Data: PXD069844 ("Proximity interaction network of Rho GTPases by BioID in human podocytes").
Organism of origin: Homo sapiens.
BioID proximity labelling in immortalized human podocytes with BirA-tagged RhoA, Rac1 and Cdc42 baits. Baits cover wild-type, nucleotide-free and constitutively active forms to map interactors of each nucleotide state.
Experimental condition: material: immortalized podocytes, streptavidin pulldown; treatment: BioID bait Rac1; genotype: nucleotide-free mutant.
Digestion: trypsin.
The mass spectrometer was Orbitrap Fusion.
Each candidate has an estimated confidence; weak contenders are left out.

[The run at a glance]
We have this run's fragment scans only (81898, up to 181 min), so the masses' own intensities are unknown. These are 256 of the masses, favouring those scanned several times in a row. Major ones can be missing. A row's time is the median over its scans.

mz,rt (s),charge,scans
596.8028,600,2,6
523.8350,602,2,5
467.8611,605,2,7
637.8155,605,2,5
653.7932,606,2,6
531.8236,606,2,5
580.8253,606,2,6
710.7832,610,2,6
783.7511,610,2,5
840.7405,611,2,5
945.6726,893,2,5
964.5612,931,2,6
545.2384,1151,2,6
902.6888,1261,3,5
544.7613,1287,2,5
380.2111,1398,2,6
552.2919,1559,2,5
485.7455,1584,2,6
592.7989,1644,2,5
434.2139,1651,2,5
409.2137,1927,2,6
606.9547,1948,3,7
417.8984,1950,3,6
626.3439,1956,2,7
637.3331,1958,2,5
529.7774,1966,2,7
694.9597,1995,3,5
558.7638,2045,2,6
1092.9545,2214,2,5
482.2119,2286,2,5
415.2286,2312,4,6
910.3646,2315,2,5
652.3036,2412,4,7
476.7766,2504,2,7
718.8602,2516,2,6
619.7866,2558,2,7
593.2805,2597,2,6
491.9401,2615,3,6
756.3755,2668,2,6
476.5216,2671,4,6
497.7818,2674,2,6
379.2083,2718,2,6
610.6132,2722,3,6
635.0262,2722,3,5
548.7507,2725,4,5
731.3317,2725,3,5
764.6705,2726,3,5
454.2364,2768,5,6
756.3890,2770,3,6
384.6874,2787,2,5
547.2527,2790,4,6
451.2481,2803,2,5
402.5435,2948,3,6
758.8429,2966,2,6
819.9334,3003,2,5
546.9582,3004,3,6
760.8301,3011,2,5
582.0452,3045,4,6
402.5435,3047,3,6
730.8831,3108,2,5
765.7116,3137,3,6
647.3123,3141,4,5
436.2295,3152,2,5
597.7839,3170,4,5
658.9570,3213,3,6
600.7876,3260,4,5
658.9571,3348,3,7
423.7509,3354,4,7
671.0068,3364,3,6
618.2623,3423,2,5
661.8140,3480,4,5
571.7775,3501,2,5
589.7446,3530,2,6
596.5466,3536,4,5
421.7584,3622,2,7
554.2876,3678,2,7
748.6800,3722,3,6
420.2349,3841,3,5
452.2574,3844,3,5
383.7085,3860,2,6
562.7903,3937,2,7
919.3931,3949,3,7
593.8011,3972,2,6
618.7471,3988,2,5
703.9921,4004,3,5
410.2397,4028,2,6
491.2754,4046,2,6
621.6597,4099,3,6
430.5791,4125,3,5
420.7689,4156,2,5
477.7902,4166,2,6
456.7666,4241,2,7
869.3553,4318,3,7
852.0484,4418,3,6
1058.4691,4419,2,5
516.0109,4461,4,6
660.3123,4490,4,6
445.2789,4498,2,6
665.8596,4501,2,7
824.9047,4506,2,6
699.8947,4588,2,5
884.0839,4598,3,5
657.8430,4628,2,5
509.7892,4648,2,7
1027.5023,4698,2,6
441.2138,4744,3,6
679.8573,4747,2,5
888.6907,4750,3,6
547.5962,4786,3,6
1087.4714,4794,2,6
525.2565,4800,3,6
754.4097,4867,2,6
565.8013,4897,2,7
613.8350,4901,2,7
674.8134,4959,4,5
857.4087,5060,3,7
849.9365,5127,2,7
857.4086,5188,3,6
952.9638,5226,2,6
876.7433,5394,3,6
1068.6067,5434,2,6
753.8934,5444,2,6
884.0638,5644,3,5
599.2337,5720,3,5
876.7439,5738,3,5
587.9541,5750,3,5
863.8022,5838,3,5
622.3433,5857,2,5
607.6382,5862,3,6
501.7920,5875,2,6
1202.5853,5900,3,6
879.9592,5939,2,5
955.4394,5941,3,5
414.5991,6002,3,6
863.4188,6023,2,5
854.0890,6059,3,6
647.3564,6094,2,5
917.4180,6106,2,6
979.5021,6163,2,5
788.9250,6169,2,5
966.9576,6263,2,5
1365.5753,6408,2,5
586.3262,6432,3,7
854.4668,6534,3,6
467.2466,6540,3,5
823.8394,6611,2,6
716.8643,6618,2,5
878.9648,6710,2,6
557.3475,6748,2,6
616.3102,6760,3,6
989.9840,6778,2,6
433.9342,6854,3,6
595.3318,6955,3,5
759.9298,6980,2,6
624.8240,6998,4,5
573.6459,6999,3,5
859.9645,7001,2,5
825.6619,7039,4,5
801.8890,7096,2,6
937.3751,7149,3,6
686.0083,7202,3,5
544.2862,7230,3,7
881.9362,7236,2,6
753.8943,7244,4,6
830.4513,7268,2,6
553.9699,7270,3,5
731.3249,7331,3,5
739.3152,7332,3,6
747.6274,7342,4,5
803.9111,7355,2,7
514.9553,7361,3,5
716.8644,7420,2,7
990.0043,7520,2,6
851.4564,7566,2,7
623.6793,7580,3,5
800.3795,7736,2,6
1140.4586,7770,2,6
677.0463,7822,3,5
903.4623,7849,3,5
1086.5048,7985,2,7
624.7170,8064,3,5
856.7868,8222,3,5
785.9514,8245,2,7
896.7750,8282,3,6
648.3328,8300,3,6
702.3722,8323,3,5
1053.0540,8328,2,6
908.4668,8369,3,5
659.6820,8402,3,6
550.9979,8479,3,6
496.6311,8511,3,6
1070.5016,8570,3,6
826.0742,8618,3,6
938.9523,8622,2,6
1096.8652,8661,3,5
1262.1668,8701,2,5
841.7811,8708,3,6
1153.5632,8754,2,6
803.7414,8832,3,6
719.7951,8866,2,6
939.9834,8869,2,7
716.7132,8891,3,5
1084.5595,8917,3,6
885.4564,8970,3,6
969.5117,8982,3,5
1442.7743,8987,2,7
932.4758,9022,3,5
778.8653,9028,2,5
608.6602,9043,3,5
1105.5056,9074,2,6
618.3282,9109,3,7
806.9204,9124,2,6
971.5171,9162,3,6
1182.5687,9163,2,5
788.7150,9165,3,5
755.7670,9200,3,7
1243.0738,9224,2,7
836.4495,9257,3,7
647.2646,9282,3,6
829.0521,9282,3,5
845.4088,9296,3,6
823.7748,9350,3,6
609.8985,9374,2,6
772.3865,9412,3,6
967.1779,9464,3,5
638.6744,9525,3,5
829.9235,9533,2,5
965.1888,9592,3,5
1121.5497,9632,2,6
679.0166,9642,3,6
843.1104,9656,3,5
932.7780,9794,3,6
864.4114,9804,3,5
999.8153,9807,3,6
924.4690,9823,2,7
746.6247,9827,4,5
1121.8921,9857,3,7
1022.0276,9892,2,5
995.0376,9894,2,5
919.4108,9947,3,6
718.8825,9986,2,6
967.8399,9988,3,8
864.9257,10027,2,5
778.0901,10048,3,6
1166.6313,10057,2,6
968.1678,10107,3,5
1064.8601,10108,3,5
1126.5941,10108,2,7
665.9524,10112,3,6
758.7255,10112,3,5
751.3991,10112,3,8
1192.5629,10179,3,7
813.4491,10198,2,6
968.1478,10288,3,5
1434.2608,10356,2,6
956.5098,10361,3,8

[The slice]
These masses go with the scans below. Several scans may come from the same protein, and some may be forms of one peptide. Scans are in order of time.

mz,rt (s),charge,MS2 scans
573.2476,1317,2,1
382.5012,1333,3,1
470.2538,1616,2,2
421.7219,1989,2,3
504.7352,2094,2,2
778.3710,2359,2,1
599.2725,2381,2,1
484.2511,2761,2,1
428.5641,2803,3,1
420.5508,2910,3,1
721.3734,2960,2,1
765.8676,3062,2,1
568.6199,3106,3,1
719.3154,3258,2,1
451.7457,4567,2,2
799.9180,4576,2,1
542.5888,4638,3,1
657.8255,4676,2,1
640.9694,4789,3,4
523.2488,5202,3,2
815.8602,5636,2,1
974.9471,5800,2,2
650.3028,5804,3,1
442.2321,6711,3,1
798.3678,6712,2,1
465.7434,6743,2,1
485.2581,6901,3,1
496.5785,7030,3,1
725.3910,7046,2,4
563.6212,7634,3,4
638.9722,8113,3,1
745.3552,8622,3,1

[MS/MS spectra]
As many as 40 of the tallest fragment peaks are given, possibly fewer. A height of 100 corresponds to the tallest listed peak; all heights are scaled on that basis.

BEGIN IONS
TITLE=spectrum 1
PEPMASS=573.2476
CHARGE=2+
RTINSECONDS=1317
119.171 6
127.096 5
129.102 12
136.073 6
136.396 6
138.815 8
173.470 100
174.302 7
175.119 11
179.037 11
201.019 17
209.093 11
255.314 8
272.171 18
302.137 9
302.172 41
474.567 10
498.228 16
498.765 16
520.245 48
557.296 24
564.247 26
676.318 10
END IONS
Ion assignments: 564.247 parent-18^2 | 272.171 y2 | 209.093 b2-18 | 175.119 y1 | 676.318 y5
Peptide matches:
1) EPNEDC[Carboxymethyl]KPR	90%

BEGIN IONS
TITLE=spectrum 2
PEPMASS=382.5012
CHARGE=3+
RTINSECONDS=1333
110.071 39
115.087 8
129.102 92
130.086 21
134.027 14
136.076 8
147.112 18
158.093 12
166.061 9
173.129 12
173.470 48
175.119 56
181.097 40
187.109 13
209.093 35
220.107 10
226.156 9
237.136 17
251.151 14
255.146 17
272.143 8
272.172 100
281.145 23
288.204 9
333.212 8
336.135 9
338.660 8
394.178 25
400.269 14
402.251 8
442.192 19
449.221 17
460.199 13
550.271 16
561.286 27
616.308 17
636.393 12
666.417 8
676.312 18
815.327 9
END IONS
Same neutral mass as scan 1, at another charge and at about the same time. Shared peaks include that scan's y1, y2 and y5.
Ion assignments: 272.172 y2 | 175.119 y1 | 209.093 b2-18 | 561.286 y4 | 394.178 y6-18^2 | 281.145 y4^2 | 676.312 y5 | 255.146 y2-17 | 400.269 y3 | 460.199 y7^2 | 158.093 y1-17 | 226.156 KP internal | 338.660 y5^2
Peptide matches:
1) EPNEDC[Carboxymethyl]KPR	99%

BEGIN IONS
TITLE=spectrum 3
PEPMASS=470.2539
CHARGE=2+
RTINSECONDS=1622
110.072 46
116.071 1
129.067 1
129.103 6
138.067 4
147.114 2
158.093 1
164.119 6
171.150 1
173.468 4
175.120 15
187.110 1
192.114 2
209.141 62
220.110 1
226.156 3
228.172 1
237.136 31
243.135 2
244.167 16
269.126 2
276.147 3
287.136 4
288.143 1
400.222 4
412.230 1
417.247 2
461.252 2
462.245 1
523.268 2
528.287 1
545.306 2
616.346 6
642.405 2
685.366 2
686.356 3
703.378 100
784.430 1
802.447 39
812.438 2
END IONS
Ion assignments: 703.378 y6 | 209.141 a2 | 110.072 imm. H | 802.447 y7 | 237.136 b2 | 175.120 y1 | 616.346 y5 | 400.222 y3-17 | 287.136 y2-17 | 686.356 y6-17 | 545.306 y4 | 461.252 parent-18^2 | 685.366 y6-18 | 523.268 b5 | 243.135 LE internal | 417.247 y3 | 784.430 y7-18 | 158.093 y1-17 | 187.110 VS internal
Peptide matches:
1) HVSAQLER	99%

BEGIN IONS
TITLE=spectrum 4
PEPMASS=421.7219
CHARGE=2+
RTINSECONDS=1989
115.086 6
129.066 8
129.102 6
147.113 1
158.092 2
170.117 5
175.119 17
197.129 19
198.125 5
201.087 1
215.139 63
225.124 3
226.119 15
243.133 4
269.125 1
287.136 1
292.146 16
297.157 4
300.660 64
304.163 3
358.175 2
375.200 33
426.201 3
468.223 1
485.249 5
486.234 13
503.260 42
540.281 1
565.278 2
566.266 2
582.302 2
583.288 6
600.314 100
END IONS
Ion assignments: 600.314 y5 | 300.660 y5^2 | 215.139 a2 | 503.260 y4 | 375.200 y3 | 175.119 y1 | 292.146 y5-17^2 | 226.119 PQ internal | 486.234 y4-17 | 583.288 y5-17 | 485.249 y4-18 | 198.125 PQ-28 internal | 297.157 PQA internal | 243.133 b2 | 304.163 y2 | 426.201 PQAE internal | 225.124 b2-18 | 158.092 y1-17 | 358.175 y3-17 | 582.302 y5-18 | 201.087 AE internal | 287.136 y2-17
Peptide matches:
1) EIPQAER	99%

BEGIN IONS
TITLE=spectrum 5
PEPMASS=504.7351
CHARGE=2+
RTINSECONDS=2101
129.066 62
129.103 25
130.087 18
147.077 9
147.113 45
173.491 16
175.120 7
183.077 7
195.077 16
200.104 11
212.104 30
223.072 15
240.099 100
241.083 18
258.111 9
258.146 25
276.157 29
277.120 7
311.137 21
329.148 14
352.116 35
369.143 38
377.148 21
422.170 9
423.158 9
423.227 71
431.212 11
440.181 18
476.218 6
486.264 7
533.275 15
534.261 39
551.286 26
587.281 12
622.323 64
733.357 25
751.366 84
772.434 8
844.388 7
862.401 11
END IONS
Ion assignments: 240.099 b2-18 | 751.366 y6 | 423.227 y3 | 622.323 y5 | 147.113 y1 | 534.261 y4-17 | 369.143 b3-18 | 276.157 y2 | 551.286 y4 | 129.103 y1-18 | 733.357 y6-18 | 258.146 y2-18 | 311.137 QEA-18 internal | 440.181 b4-18 | 241.083 b2-17 | 130.087 y1-17 | 533.275 y4-18 | 329.148 QEA internal | 200.104 AQ internal | 862.401 y7-17 | 431.212 y7-18^2 | 258.111 b2 | 277.120 FE internal | 476.218 EAQF internal
Peptide matches:
1) EQEAQFEK	99%

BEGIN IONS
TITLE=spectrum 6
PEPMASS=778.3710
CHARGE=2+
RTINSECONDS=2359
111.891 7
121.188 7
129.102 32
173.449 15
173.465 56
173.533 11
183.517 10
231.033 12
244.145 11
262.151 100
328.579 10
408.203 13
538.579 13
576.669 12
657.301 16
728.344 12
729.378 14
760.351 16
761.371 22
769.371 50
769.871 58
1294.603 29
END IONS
Ion assignments: no assignments
Peptide matches: none found

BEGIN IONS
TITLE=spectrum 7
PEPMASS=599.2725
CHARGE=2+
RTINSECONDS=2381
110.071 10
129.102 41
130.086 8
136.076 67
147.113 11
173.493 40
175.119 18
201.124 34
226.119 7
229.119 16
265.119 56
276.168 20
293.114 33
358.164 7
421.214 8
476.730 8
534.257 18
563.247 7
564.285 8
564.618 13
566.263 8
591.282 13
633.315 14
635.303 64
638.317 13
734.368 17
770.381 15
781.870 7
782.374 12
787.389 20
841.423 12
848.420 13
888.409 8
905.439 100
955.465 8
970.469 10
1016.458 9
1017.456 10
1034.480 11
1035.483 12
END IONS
Ion assignments: 905.439 y8 | 136.076 imm. Y | 635.303 y5 | 265.119 a2 | 201.124 VT internal | 293.114 b2 | 276.168 y2 | 175.119 y1 | 534.257 y4 | 734.368 y6 | 848.420 y7 | 1035.483 y9 M+1 | 1034.480 y9 | 1017.456 y9-17 | 1016.458 y9-18 | 888.409 y8-17 | 563.247 b5
Peptide matches:
1) YEGNVTEETR	99%

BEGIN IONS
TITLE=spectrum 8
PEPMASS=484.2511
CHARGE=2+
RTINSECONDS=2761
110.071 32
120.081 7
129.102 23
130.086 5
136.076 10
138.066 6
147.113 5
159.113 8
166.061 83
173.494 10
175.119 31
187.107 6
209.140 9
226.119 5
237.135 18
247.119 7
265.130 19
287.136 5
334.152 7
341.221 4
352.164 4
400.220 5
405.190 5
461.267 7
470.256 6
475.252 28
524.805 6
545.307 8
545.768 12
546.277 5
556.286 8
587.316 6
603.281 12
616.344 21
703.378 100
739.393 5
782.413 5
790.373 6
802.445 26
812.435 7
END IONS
Relative to scan 3, the neutral mass is about 27.99 Da heavier. The peaks in common include scan 3's y1, y4, y5, y6 and y7. Shifted by that mass: that scan's b2 to 265.130.
Ion assignments: 703.378 y6 | 166.061 b1 | 110.071 imm. H | 175.119 y1 | 475.252 parent-18^2 | 802.445 y7 | 616.344 y5 | 265.130 b2 | 237.135 a2 | 545.307 y4 | 159.113 VS-28 internal | 334.152 b3-18 | 247.119 b2-18 | 138.066 a1 | 187.107 VS internal | 405.190 b4-18 | 287.136 y2-17 | 400.220 y3-17 | 352.164 b3
Peptide matches:
1) [Formyl]-HVSAQLER	90%

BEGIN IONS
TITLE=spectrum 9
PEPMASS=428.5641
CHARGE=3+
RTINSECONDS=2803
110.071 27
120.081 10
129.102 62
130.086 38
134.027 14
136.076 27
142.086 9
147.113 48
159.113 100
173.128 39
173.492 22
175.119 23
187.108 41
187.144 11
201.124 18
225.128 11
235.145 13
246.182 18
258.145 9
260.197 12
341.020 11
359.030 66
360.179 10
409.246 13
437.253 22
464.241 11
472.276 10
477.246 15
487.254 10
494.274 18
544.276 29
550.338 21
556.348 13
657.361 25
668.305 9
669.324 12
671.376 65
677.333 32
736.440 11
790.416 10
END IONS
Ion assignments: 129.102 y1-18 | 147.113 y1 | 130.086 y1-17 | 677.333 y7 | 110.071 imm. H | 494.274 b4 | 477.246 b4-17 | 260.197 y2 | 464.241 y9^2 | 790.416 y8 | 258.145 b2
Peptide matches:
1) KEVHLGAC[Carboxymethyl]GALK	99%

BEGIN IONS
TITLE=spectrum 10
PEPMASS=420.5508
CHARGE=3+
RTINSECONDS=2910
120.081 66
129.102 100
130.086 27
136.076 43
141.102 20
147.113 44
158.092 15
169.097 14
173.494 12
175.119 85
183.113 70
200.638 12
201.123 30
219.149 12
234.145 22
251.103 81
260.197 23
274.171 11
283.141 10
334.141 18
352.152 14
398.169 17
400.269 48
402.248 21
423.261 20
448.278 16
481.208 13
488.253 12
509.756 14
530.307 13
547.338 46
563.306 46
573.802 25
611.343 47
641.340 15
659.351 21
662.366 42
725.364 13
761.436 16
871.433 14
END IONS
Ion assignments: 175.119 y1 | 120.081 imm. F | 400.269 y3 | 547.338 y4 | 662.366 y5 | 141.102 a2 | 398.169 b4 | 761.436 y6 | 158.092 y1-17 | 169.097 b2 | 481.208 b5-18 | 530.307 y4-17 | 488.253 DFPK internal | 200.638 y3^2 | 274.171 y4^2 | 283.141 b3
Peptide matches:
1) PANDTVDFPKR	99%

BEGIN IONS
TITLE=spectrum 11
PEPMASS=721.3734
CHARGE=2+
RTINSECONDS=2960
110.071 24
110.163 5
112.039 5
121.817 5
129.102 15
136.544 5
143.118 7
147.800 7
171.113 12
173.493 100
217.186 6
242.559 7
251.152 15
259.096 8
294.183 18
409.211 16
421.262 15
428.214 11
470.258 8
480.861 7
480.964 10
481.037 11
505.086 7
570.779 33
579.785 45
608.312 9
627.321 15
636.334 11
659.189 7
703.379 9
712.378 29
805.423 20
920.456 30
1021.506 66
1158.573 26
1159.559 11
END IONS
Ion assignments: 1021.506 y9 | 579.785 y10^2 | 570.779 y10-18^2 | 920.456 y8 | 712.378 parent-18^2 | 1158.573 y10 | 110.071 imm. H | 805.423 y7 | 421.262 b4 | 627.321 y11-18^2 | 251.152 LH internal | 171.113 b2 | 636.334 y11^2 | 143.118 a2
Peptide matches:
1) GILHTDSQSQSLR	90%

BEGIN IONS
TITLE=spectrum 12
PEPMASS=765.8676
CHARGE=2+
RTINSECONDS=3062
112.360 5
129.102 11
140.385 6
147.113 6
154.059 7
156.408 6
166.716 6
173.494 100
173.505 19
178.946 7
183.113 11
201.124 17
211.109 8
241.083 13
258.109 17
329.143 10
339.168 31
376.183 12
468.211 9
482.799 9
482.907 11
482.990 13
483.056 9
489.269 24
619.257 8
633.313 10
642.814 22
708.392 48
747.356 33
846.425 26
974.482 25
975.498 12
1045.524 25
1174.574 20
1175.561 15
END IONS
Ion assignments: 747.356 y6 | 339.168 b3-18 | 846.425 y7 | 1045.524 y9 | 974.482 y8 | 642.814 y11-18^2 | 1174.574 y10 | 201.124 a2 | 129.102 y1-18 | 633.313 y5 | 468.211 b4-18 | 211.109 b2-18 | 147.113 y1
Peptide matches:
1) EVQEAQVNEEEVK	99%

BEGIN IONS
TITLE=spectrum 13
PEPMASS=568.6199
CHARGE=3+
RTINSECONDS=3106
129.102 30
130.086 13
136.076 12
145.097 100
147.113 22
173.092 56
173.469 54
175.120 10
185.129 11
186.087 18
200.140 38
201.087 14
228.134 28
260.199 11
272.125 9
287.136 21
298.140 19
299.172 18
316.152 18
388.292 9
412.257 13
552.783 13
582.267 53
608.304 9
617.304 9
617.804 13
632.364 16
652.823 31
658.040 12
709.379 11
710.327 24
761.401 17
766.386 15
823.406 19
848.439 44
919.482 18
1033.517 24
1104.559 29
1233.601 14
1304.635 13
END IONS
Ion assignments: 145.097 a2 | 173.092 b2 | 848.439 y7 | 200.140 NL-28 internal | 652.823 y12^2 | 129.102 y1-18 | 1104.559 y10 | 228.134 NL internal | 1033.517 y9 | 147.113 y1 | 287.136 b3 | 186.087 AN internal | 919.482 y8 | 299.172 ANL internal | 761.401 y6 | 632.364 y5 | 766.386 y14^2 | 1233.601 y11 | 201.087 AE internal | 617.804 y11^2 M+1 | 130.086 y1-17 | 1304.635 y12 | 552.783 y10^2 | 185.129 LA internal | 260.199 y2 | 272.125 AEA internal | 617.304 y11^2 | 608.304 y11-18^2 | 388.292 y3
Peptide matches:
1) TANLAEANASEEDKIK	99%

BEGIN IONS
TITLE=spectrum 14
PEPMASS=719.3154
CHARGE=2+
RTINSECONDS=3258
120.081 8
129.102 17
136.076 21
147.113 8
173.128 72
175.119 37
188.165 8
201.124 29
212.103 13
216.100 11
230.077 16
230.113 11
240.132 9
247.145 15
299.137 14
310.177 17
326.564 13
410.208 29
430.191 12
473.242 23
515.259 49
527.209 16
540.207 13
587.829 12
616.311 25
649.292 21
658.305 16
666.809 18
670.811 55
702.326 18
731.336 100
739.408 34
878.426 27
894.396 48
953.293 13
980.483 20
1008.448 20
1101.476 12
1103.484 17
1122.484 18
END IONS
Ion assignments: 731.336 y6 | 173.128 a2 | 515.259 y4 | 894.396 y7 | 175.119 y1 | 201.124 b2 | 616.311 y5 | 136.076 imm. Y | 1008.448 y8 | 1122.484 y9 | 527.209 b5-17 | 230.077 DN internal | 212.103 PN internal | 430.191 b4
Peptide matches:
1) SLDNNYS[Formyl]TPNER	85%

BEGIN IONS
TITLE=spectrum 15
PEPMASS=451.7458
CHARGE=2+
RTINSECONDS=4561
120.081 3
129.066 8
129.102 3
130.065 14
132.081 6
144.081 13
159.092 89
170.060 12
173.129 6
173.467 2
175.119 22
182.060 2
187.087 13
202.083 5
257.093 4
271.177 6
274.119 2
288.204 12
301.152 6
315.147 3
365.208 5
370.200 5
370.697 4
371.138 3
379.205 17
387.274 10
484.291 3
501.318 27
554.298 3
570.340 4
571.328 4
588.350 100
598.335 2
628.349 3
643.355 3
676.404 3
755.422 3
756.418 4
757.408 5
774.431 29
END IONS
Ion assignments: 588.350 y5 | 159.092 imm. W | 774.431 y6 | 501.318 y4 | 175.119 y1 | 379.205 y6-17^2 | 288.204 y2 | 387.274 y3 | 129.066 b2 | 271.177 y2-17 | 301.152 SNV internal | 757.408 y6-17 | 202.083 SN internal | 756.418 y6-18 | 570.340 y5-18 | 571.328 y5-17 | 484.291 y4-17 | 315.147 b3 | 274.119 WS internal
Peptide matches:
1) GAWSNVLR	99%

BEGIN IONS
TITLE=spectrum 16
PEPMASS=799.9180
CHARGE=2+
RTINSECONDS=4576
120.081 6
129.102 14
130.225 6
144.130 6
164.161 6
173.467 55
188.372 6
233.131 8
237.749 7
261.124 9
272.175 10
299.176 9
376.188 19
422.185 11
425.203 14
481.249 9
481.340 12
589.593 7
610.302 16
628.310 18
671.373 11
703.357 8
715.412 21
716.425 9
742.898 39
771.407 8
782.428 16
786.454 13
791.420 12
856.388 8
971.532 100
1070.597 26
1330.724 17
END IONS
Ion assignments: 971.532 y10 | 742.898 y15^2 | 1070.597 y11 | 715.412 y7 | 628.310 b7 | 1330.724 y13 | 610.302 b7-18 | 786.454 y8 | 791.420 parent-17^2 | 272.175 y2 | 261.124 PY internal | 771.407 y16^2 | 233.131 PY-28 internal
Peptide matches:
1) GGPGPYVGQAGTATLPR	99%

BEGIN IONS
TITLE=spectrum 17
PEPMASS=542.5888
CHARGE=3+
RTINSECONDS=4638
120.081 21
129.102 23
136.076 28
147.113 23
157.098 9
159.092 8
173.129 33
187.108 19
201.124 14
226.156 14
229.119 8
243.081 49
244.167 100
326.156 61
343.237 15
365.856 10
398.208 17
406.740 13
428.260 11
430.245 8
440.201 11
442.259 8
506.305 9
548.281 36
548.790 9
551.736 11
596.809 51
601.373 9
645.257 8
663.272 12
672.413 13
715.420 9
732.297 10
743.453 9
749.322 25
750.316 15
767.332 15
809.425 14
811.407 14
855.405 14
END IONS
Ion assignments: 548.281 y10^2 | 147.113 y1 | 129.102 y1-18 | 809.425 y7-17 | 663.272 b13-17^2
Peptide matches:
1) ESENAPGDGKGNK[Carboxymethyl]HK	20%
2) ESENAPGDGK[Carboxymethyl]GNKHK	20%
The site of the modification is ambiguous.

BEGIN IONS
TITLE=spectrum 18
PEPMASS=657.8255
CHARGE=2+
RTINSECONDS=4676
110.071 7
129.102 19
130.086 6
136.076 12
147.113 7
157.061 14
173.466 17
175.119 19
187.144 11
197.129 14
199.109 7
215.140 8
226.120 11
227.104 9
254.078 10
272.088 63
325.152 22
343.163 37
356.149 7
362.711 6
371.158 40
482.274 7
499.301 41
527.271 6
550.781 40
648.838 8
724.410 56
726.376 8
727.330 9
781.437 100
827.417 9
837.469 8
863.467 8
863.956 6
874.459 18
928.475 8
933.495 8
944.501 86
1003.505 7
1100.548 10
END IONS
Ion assignments: 781.437 y7 | 944.501 y8 | 272.088 b2 | 724.410 y6 | 499.301 y4 | 371.158 b3 | 343.163 a3 | 175.119 y1 | 157.061 b1 | 136.076 imm. Y | 226.120 PQ internal | 254.078 b2-18 | 482.274 y4-17 | 362.711 y6^2
Peptide matches:
1) [Formyl]-QDVYGPQPQVR	90%

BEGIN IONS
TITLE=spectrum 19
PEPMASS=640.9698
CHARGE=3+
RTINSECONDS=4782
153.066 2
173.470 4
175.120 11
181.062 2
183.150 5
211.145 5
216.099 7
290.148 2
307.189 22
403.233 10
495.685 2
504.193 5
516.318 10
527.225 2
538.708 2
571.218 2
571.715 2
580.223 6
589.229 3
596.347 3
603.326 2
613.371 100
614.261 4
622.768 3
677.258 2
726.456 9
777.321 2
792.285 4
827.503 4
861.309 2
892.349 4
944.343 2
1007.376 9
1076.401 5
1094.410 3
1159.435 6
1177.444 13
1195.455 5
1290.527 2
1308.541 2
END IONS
Ion assignments: 613.371 y5 | 307.189 y5^2 | 1177.444 b11-18 | 175.120 y1 | 516.318 y4 | 403.233 y3 | 726.456 y6 | 1007.376 b9 | 216.099 b2 | 1076.401 b10-18 | 183.150 LP-28 internal | 211.145 LP internal | 1195.455 b11 | 504.193 b9^2 | 827.503 y7 | 892.349 b8 | 614.261 b6 | 596.347 y5-17 | 589.229 b11-18^2 | 1094.410 b10 | 527.225 b5 | 777.321 b7 | 290.148 y2 | 538.708 b10-18^2 | 1290.527 b12-18 | 1308.541 b12
Peptide matches:
1) SQSSHSYDDSTLPLIDR	99%

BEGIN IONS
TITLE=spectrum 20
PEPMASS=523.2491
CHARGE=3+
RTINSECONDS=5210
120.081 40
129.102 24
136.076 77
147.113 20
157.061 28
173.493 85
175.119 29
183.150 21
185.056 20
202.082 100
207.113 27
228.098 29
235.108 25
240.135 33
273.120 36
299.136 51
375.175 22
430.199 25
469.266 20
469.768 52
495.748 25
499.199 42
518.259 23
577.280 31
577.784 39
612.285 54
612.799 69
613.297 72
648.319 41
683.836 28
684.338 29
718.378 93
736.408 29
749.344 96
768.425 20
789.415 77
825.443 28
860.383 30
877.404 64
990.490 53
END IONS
Ion assignments: 202.082 b2 | 749.344 y5 | 136.076 imm. Y | 613.297 y9^2 M+1 | 612.799 y9^2 | 877.404 y6 | 612.285 y4 | 990.490 y7 | 499.199 y3 | 648.319 y10^2 | 577.784 y8^2 M+1 | 273.120 b3 | 577.280 y8^2 | 860.383 y6-17 | 684.338 y11^2 M+1 | 175.119 y1 | 683.836 y11^2 | 207.113 AY-28 internal | 495.748 y7^2 | 235.108 AY internal | 375.175 y5^2 | 185.056 b2-17
Peptide matches:
1) SNAAAYLQHLC[Carboxymethyl]YR	99%

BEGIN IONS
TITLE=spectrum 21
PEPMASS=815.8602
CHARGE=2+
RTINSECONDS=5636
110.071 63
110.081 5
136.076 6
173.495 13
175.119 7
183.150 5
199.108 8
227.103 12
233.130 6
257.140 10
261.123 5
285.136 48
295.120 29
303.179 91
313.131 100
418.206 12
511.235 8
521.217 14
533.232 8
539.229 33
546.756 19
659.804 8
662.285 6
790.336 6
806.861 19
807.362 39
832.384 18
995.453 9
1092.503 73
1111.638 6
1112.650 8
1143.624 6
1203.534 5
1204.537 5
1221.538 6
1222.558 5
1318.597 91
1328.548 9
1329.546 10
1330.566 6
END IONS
Ion assignments: 313.131 b2 | 1318.597 y11 | 303.179 y2 | 1092.503 y9 | 110.071 imm. H | 285.136 a2 | 807.362 parent-17^2 | 539.229 b4 | 295.120 b2-18 | 806.861 parent-18^2 | 546.756 y9^2 | 832.384 y7 | 521.217 b4-18 | 418.206 y3 | 227.103 PE internal | 1329.546 b11 M+1 | 1328.548 b11 | 995.453 y8 | 199.108 PE-28 internal | 511.235 a4 | 533.232 y4 | 659.804 y11^2 | 175.119 y1 | 233.130 PY-28 internal | 136.076 imm. Y | 662.285 y5 | 1221.538 y10 | 1204.537 y10-18 M+1 | 1203.534 y10-18 | 261.123 PY internal
Peptide matches:
1) [Formyl]-FHPEPYGLEDDQR	80%

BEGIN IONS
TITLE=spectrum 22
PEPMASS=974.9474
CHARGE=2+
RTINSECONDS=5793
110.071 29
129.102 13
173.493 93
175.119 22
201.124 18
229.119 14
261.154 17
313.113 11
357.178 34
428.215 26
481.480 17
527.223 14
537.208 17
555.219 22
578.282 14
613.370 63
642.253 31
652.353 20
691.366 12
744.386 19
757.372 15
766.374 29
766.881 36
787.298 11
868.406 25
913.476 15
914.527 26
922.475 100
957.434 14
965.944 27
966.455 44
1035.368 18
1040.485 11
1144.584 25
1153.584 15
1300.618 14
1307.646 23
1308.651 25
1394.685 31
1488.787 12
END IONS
Ion assignments: 613.370 y5 | 766.881 y13^2 M+1 | 642.253 b6 | 1394.685 y12 | 110.071 imm. H | 766.374 y13^2 | 965.944 parent-18^2 | 914.527 y8 | 1144.584 y10 | 1308.651 y11 M+1 | 1307.646 y11 | 175.119 y1 | 555.219 b5 | 1035.368 b9 | 537.208 b5-18 | 757.372 y13-18^2 | 527.223 a5 | 313.113 b3-18 | 787.298 b7-18
Peptide matches:
1) [Formyl]-SQSSHSYDDSTLPLIDR	25%
2) S[Formyl]QSSHSYDDSTLPLIDR	5%
3) SQS[Formyl]SHSYDDSTLPLIDR	5%
The site of the modification is ambiguous.

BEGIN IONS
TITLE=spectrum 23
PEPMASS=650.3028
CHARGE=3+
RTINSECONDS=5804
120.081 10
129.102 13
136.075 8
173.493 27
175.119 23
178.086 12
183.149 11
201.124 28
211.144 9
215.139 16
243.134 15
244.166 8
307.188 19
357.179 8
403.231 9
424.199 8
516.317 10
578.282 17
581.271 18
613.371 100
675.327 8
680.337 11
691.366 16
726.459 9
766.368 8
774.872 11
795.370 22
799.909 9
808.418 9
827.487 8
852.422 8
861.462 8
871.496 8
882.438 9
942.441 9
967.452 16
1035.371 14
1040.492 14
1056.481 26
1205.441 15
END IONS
Compared with scan 19, the neutral mass is about 28.00 Da heavier. Recurring here: that scan's y1, y3, y4, y5, y5^2, y6 and y7. Moved by the same mass: scan 19's b9 to 1035.371.
Ion assignments: 613.371 y5 | 175.119 y1 | 307.188 y5^2 | 1205.441 b11-18 | 1035.371 b9 | 516.317 y4 | 403.231 y3 | 726.459 y6 | 827.487 y7 | 136.075 imm. Y | 766.368 y13^2
Peptide matches:
1) [Formyl]-SQSSHSYDDSTLPLIDR	65%
2) S[Formyl]QSSHSYDDSTLPLIDR	5%
3) SQS[Formyl]SHSYDDSTLPLIDR	5%
4) SQSS[Formyl]HSYDDSTLPLIDR	5%
The site of the modification is ambiguous.

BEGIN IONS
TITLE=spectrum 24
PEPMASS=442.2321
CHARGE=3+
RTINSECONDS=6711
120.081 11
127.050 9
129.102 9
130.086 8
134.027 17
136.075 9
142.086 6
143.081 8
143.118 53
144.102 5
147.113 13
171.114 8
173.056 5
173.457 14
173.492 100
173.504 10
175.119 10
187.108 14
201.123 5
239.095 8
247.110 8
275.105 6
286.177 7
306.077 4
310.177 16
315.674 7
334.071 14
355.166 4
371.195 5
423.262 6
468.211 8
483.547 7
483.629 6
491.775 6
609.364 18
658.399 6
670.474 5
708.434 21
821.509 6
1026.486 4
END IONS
Ion assignments: 143.118 a2 | 708.434 y5 | 609.364 y4 | 310.177 y2 | 334.071 GDC[Carboxymethyl] internal | 147.113 y1 | 136.075 imm. Y | 129.102 y1-18 | 130.086 y1-17 | 171.114 b2 | 423.262 y3 | 821.509 y6 | 491.775 y7^2
Peptide matches:
1) GLGDC[Carboxymethyl]LVK[Carboxymethyl]IYK	75%

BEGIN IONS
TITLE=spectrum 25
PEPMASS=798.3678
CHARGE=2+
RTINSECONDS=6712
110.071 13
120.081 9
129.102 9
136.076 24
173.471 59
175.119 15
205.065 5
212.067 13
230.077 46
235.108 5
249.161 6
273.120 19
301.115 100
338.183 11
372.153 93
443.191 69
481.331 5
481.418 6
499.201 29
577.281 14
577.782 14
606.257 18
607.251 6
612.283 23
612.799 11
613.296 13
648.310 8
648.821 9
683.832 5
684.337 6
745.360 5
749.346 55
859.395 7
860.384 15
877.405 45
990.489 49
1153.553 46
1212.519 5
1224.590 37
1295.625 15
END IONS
Compared with scan 20, the neutral mass is about 28.00 Da heavier. Recurring here: scan 20's y4, y5, y6, y7, y8^2, y9^2, y10^2 and y11^2. Shifted by that mass: that scan's b2 to 230.077, b3 to 301.115.
Ion assignments: 301.115 b3 | 372.153 b4 | 443.191 b5 | 749.346 y5 | 990.489 y7 | 1153.553 y8 | 230.077 b2 | 877.405 y6 | 1224.590 y9 | 499.201 y3 | 136.076 imm. Y | 612.283 y4 | 273.120 a3 | 606.257 b6 | 175.119 y1 | 1295.625 y10 | 860.384 y6-17 | 577.782 y8^2 M+1 | 577.281 y8^2 | 110.071 imm. H | 212.067 b2-18 | 613.296 y9^2 M+1 | 612.799 y9^2 | 338.183 y2 | 648.310 y10^2 | 684.337 y11^2 M+1 | 235.108 AY internal | 683.832 y11^2
Peptide matches:
1) [Formyl]-SNAAAYLQHLC[Carboxymethyl]YR	90%

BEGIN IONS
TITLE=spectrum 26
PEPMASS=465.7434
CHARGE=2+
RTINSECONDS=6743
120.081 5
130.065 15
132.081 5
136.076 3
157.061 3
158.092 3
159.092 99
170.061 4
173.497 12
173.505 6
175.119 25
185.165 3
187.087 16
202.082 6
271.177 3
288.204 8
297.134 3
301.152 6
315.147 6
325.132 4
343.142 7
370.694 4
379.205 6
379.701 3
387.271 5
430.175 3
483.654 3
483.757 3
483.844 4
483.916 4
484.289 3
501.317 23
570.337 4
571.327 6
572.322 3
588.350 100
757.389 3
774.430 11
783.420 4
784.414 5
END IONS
Against scan 15, this peptide measures about 28.00 Da heavier. The peaks in common include that scan's y1, y2, y3, y4, y5 and y6. Shifted by that mass: that scan's b2 to 157.061, b3 to 343.142.
Ion assignments: 588.350 y5 | 159.092 imm. W | 175.119 y1 | 501.317 y4 | 774.430 y6 | 288.204 y2 | 343.142 b3 | 315.147 a3 | 571.327 y5-17 | 202.082 SN internal | 379.205 y6-17^2 | 301.152 SNV internal | 387.271 y3 | 570.337 y5-18 | 325.132 b3-18 | 157.061 b2 | 158.092 y1-17 | 271.177 y2-17 | 430.175 b4 | 484.289 y4-17
Peptide matches:
1) [Formyl]-GAWSNVLR	85%

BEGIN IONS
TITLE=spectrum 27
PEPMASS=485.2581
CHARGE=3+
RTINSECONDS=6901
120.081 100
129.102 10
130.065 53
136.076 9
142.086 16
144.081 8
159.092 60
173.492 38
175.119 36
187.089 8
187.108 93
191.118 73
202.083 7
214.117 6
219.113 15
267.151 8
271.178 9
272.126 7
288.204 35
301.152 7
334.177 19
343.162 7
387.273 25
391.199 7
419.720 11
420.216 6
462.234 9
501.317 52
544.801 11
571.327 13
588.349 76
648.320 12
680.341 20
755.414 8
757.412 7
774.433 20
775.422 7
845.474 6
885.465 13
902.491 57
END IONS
Against scan 15, this peptide measures about 551.28 Da heavier. The peaks in common include scan 15's y1, y2, y3, y4, y5 and y6. Shifted by that mass: that scan's b2 to 680.341 (b6 here).
Ion assignments: 120.081 imm. F | 588.349 y5 | 191.118 a2 | 159.092 imm. W | 902.491 y8 | 501.317 y4 | 175.119 y1 | 288.204 y2 | 387.273 y3 | 774.433 y6 | 680.341 b6 | 334.177 FK[Carboxymethyl] internal | 219.113 b2 | 571.327 y5-17 | 885.465 y8-17 | 544.801 y9^2 | 462.234 FK[Carboxymethyl]GA internal | 271.178 y2-17 | 391.199 FK[Carboxymethyl]G internal | 202.083 SN internal | 757.412 y6-17 | 301.152 SNV internal | 214.117 NV internal | 845.474 y7
Peptide matches:
1) AFFK[Carboxymethyl]GAWSNVLR	75%

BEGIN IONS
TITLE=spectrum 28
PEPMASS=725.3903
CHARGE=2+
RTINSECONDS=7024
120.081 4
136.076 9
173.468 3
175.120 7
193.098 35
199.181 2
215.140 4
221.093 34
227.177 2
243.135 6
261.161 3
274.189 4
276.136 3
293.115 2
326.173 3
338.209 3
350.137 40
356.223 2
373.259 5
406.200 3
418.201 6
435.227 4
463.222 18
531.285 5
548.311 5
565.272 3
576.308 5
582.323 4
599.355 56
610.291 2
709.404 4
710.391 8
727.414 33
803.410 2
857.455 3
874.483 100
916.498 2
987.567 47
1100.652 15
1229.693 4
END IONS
Ion assignments: 874.483 y7 | 599.355 y5 | 987.567 y8 | 350.137 b3 | 193.098 a2 | 221.093 b2 | 727.414 y6 | 463.222 b4 | 1100.652 y9 | 136.076 imm. Y | 710.391 y6-17 | 175.120 y1 | 243.135 EL internal | 548.311 a5 | 576.308 b5 | 373.259 y3 | 582.323 y5-17 | 709.404 y6-18 | 435.227 a4 | 215.140 EL-28 internal | 1229.693 y10 | 274.189 y2 | 120.081 imm. F | 276.136 FQ internal | 406.200 YEL internal | 857.455 y7-17 | 338.209 ELL-18 internal | 261.161 LF internal | 326.173 PEV internal | 293.115 YE internal | 227.177 LL internal | 199.181 LL-28 internal | 356.223 ELL internal
Peptide matches:
1) GYELLFQPEVVR	99%

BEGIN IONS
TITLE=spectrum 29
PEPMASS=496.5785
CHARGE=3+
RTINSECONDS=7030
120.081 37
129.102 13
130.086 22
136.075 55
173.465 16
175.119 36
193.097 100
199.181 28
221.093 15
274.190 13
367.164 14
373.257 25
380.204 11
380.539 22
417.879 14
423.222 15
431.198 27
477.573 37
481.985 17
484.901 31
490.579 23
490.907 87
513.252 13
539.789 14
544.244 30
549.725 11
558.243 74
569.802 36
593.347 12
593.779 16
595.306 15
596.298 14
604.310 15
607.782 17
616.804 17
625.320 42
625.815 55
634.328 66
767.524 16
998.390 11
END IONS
Against scan 28, the neutral mass is about 37.95 Da heavier. Shared peaks include that scan's b2, y1, y2 and y3.
Ion assignments: 193.097 a2 | 490.907 parent-17^3 | 634.328 y10^2 | 625.815 y10-17^2 | 136.075 imm. Y | 625.320 y10-18^2 | 120.081 imm. F | 477.573 y11^3 | 569.802 y9^2 | 175.119 y1 | 373.257 y3 | 490.579 parent-18^3 | 221.093 b2 | 274.190 y2 | 513.252 y8^2 | 380.204 y9^3
Peptide matches:
1) GYELLFQPEVVR and a calcium ion in place of two protons (+37.947 Da), position not fixed by the fragments	90%

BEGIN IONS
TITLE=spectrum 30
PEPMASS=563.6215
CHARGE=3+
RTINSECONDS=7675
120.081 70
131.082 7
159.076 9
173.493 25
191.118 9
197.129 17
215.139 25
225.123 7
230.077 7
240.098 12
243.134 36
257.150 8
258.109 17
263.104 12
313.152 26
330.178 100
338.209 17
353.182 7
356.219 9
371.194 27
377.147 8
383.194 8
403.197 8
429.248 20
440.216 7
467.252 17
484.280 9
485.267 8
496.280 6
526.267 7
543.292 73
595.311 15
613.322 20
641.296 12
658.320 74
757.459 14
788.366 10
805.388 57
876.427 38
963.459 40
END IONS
Ion assignments: 658.320 y6 | 120.081 imm. F | 805.388 b8 | 641.296 y6-17 | 159.076 b2 | 403.197 b4 | 131.082 a2
Peptide matches:
1) ASPFSVESLLSDSPPR	85%

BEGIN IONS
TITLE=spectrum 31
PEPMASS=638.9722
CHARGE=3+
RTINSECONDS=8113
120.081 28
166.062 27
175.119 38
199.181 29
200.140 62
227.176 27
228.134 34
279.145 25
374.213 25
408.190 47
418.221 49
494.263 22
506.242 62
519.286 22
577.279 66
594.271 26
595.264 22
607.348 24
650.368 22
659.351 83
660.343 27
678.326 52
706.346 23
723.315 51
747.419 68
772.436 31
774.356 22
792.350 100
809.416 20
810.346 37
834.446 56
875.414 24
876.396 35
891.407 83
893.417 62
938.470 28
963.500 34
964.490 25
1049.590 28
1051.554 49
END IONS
Ion assignments: 891.407 b7-18 | 577.279 y5 | 506.242 y4 | 893.417 y8 | 678.326 y6 | 723.315 b5 | 408.190 b3 | 175.119 y1 | 810.346 b6 | 876.396 y8-17 | 166.062 b1 | 594.271 b4 | 279.145 b2 | 774.356 y7-18
Peptide matches:
1) [Formyl]-HIEWESVLTNTAGC[Carboxymethyl]LR	90%

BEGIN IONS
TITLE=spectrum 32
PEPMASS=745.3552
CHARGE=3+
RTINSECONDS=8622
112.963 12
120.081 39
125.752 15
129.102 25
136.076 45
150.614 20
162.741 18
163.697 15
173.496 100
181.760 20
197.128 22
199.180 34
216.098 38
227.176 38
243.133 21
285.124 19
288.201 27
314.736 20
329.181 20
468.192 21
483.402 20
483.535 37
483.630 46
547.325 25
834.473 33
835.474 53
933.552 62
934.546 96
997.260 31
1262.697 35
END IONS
Ion assignments: no assignments
Peptide matches: none found

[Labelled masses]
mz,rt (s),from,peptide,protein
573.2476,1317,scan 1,EPNEDC[Carboxymethyl]KPR,CTNND1
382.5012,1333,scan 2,EPNEDC[Carboxymethyl]KPR,CTNND1
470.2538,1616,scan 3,HVSAQLER,CTNND1
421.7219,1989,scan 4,EIPQAER,CTNND1
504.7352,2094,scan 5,EQEAQFEK,CTNND1
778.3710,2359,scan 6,no label,-
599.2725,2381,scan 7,YEGNVTEETR,DHX37
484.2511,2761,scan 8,[Formyl]-HVSAQLER,CTNND1
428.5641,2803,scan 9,KEVHLGAC[Carboxymethyl]GALK,CTNND1
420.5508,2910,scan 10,PANDTVDFPKR,CTNND1
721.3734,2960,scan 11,GILHTDSQSQSLR,PTPN14
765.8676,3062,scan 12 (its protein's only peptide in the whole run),EVQEAQVNEEEVK,RASSF8 (rests on one peptide)
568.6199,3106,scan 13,TANLAEANASEEDKIK,RBBP6
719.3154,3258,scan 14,SLDNNYS[Formyl]TPNER,CTNND1
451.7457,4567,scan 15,GAWSNVLR,SLC25A5 (or a close relative)
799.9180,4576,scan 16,GGPGPYVGQAGTATLPR,CTNND1
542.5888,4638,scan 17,ESENAPGDGKGNK[Carboxymethyl]HK (only a guess),"RBBP6, if the peptide is right"
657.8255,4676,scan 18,[Formyl]-QDVYGPQPQVR,CTNND1
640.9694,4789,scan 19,SQSSHSYDDSTLPLIDR,CTNND1
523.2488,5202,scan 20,SNAAAYLQHLC[Carboxymethyl]YR,CTNND1
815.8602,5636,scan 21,[Formyl]-FHPEPYGLEDDQR (uncertain),"CTNND1, if the peptide is right"
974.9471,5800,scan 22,[Formyl]-SQSSHSYDDSTLPLIDR (only a guess),"CTNND1, if the peptide is right"
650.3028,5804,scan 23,[Formyl]-SQSSHSYDDSTLPLIDR (site uncertain),CTNND1
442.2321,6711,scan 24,GLGDC[Carboxymethyl]LVK[Carboxymethyl]IYK (uncertain),"SLC25A5, if the peptide is right"
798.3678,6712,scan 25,[Formyl]-SNAAAYLQHLC[Carboxymethyl]YR,CTNND1
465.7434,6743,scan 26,[Formyl]-GAWSNVLR,SLC25A5 (or a close relative)
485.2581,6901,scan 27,AFFK[Carboxymethyl]GAWSNVLR (uncertain),"SLC25A5 (or a close relative), if the peptide is right"
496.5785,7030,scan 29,GYELLFQPEVVR with a calcium ion in place of two protons (+37.947 Da) (unlocalised),CTNND1
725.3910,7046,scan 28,GYELLFQPEVVR,CTNND1
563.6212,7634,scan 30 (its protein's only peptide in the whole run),ASPFSVESLLSDSPPR,UNCX (rests on one peptide)
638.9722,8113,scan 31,[Formyl]-HIEWESVLTNTAGC[Carboxymethyl]LR,CTNND1
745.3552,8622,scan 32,no label,-

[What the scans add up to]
- Scans 1, 2, 3, 4, 5, 8, 9, 10, 14, 16, 18, 19, 20, 23, 25, 28, 29 and 31: 13 peptides of Catenin delta-1 (CTNND1, O60716). These scans cover residues 18-25, 36-43, 188-204, 254-264, 384-396, 422-433, 511-535, 593-599, 639-649, 655-666, 859-875 and 899-910 of its 968 residues. Scans 21 and 22 may belong here too.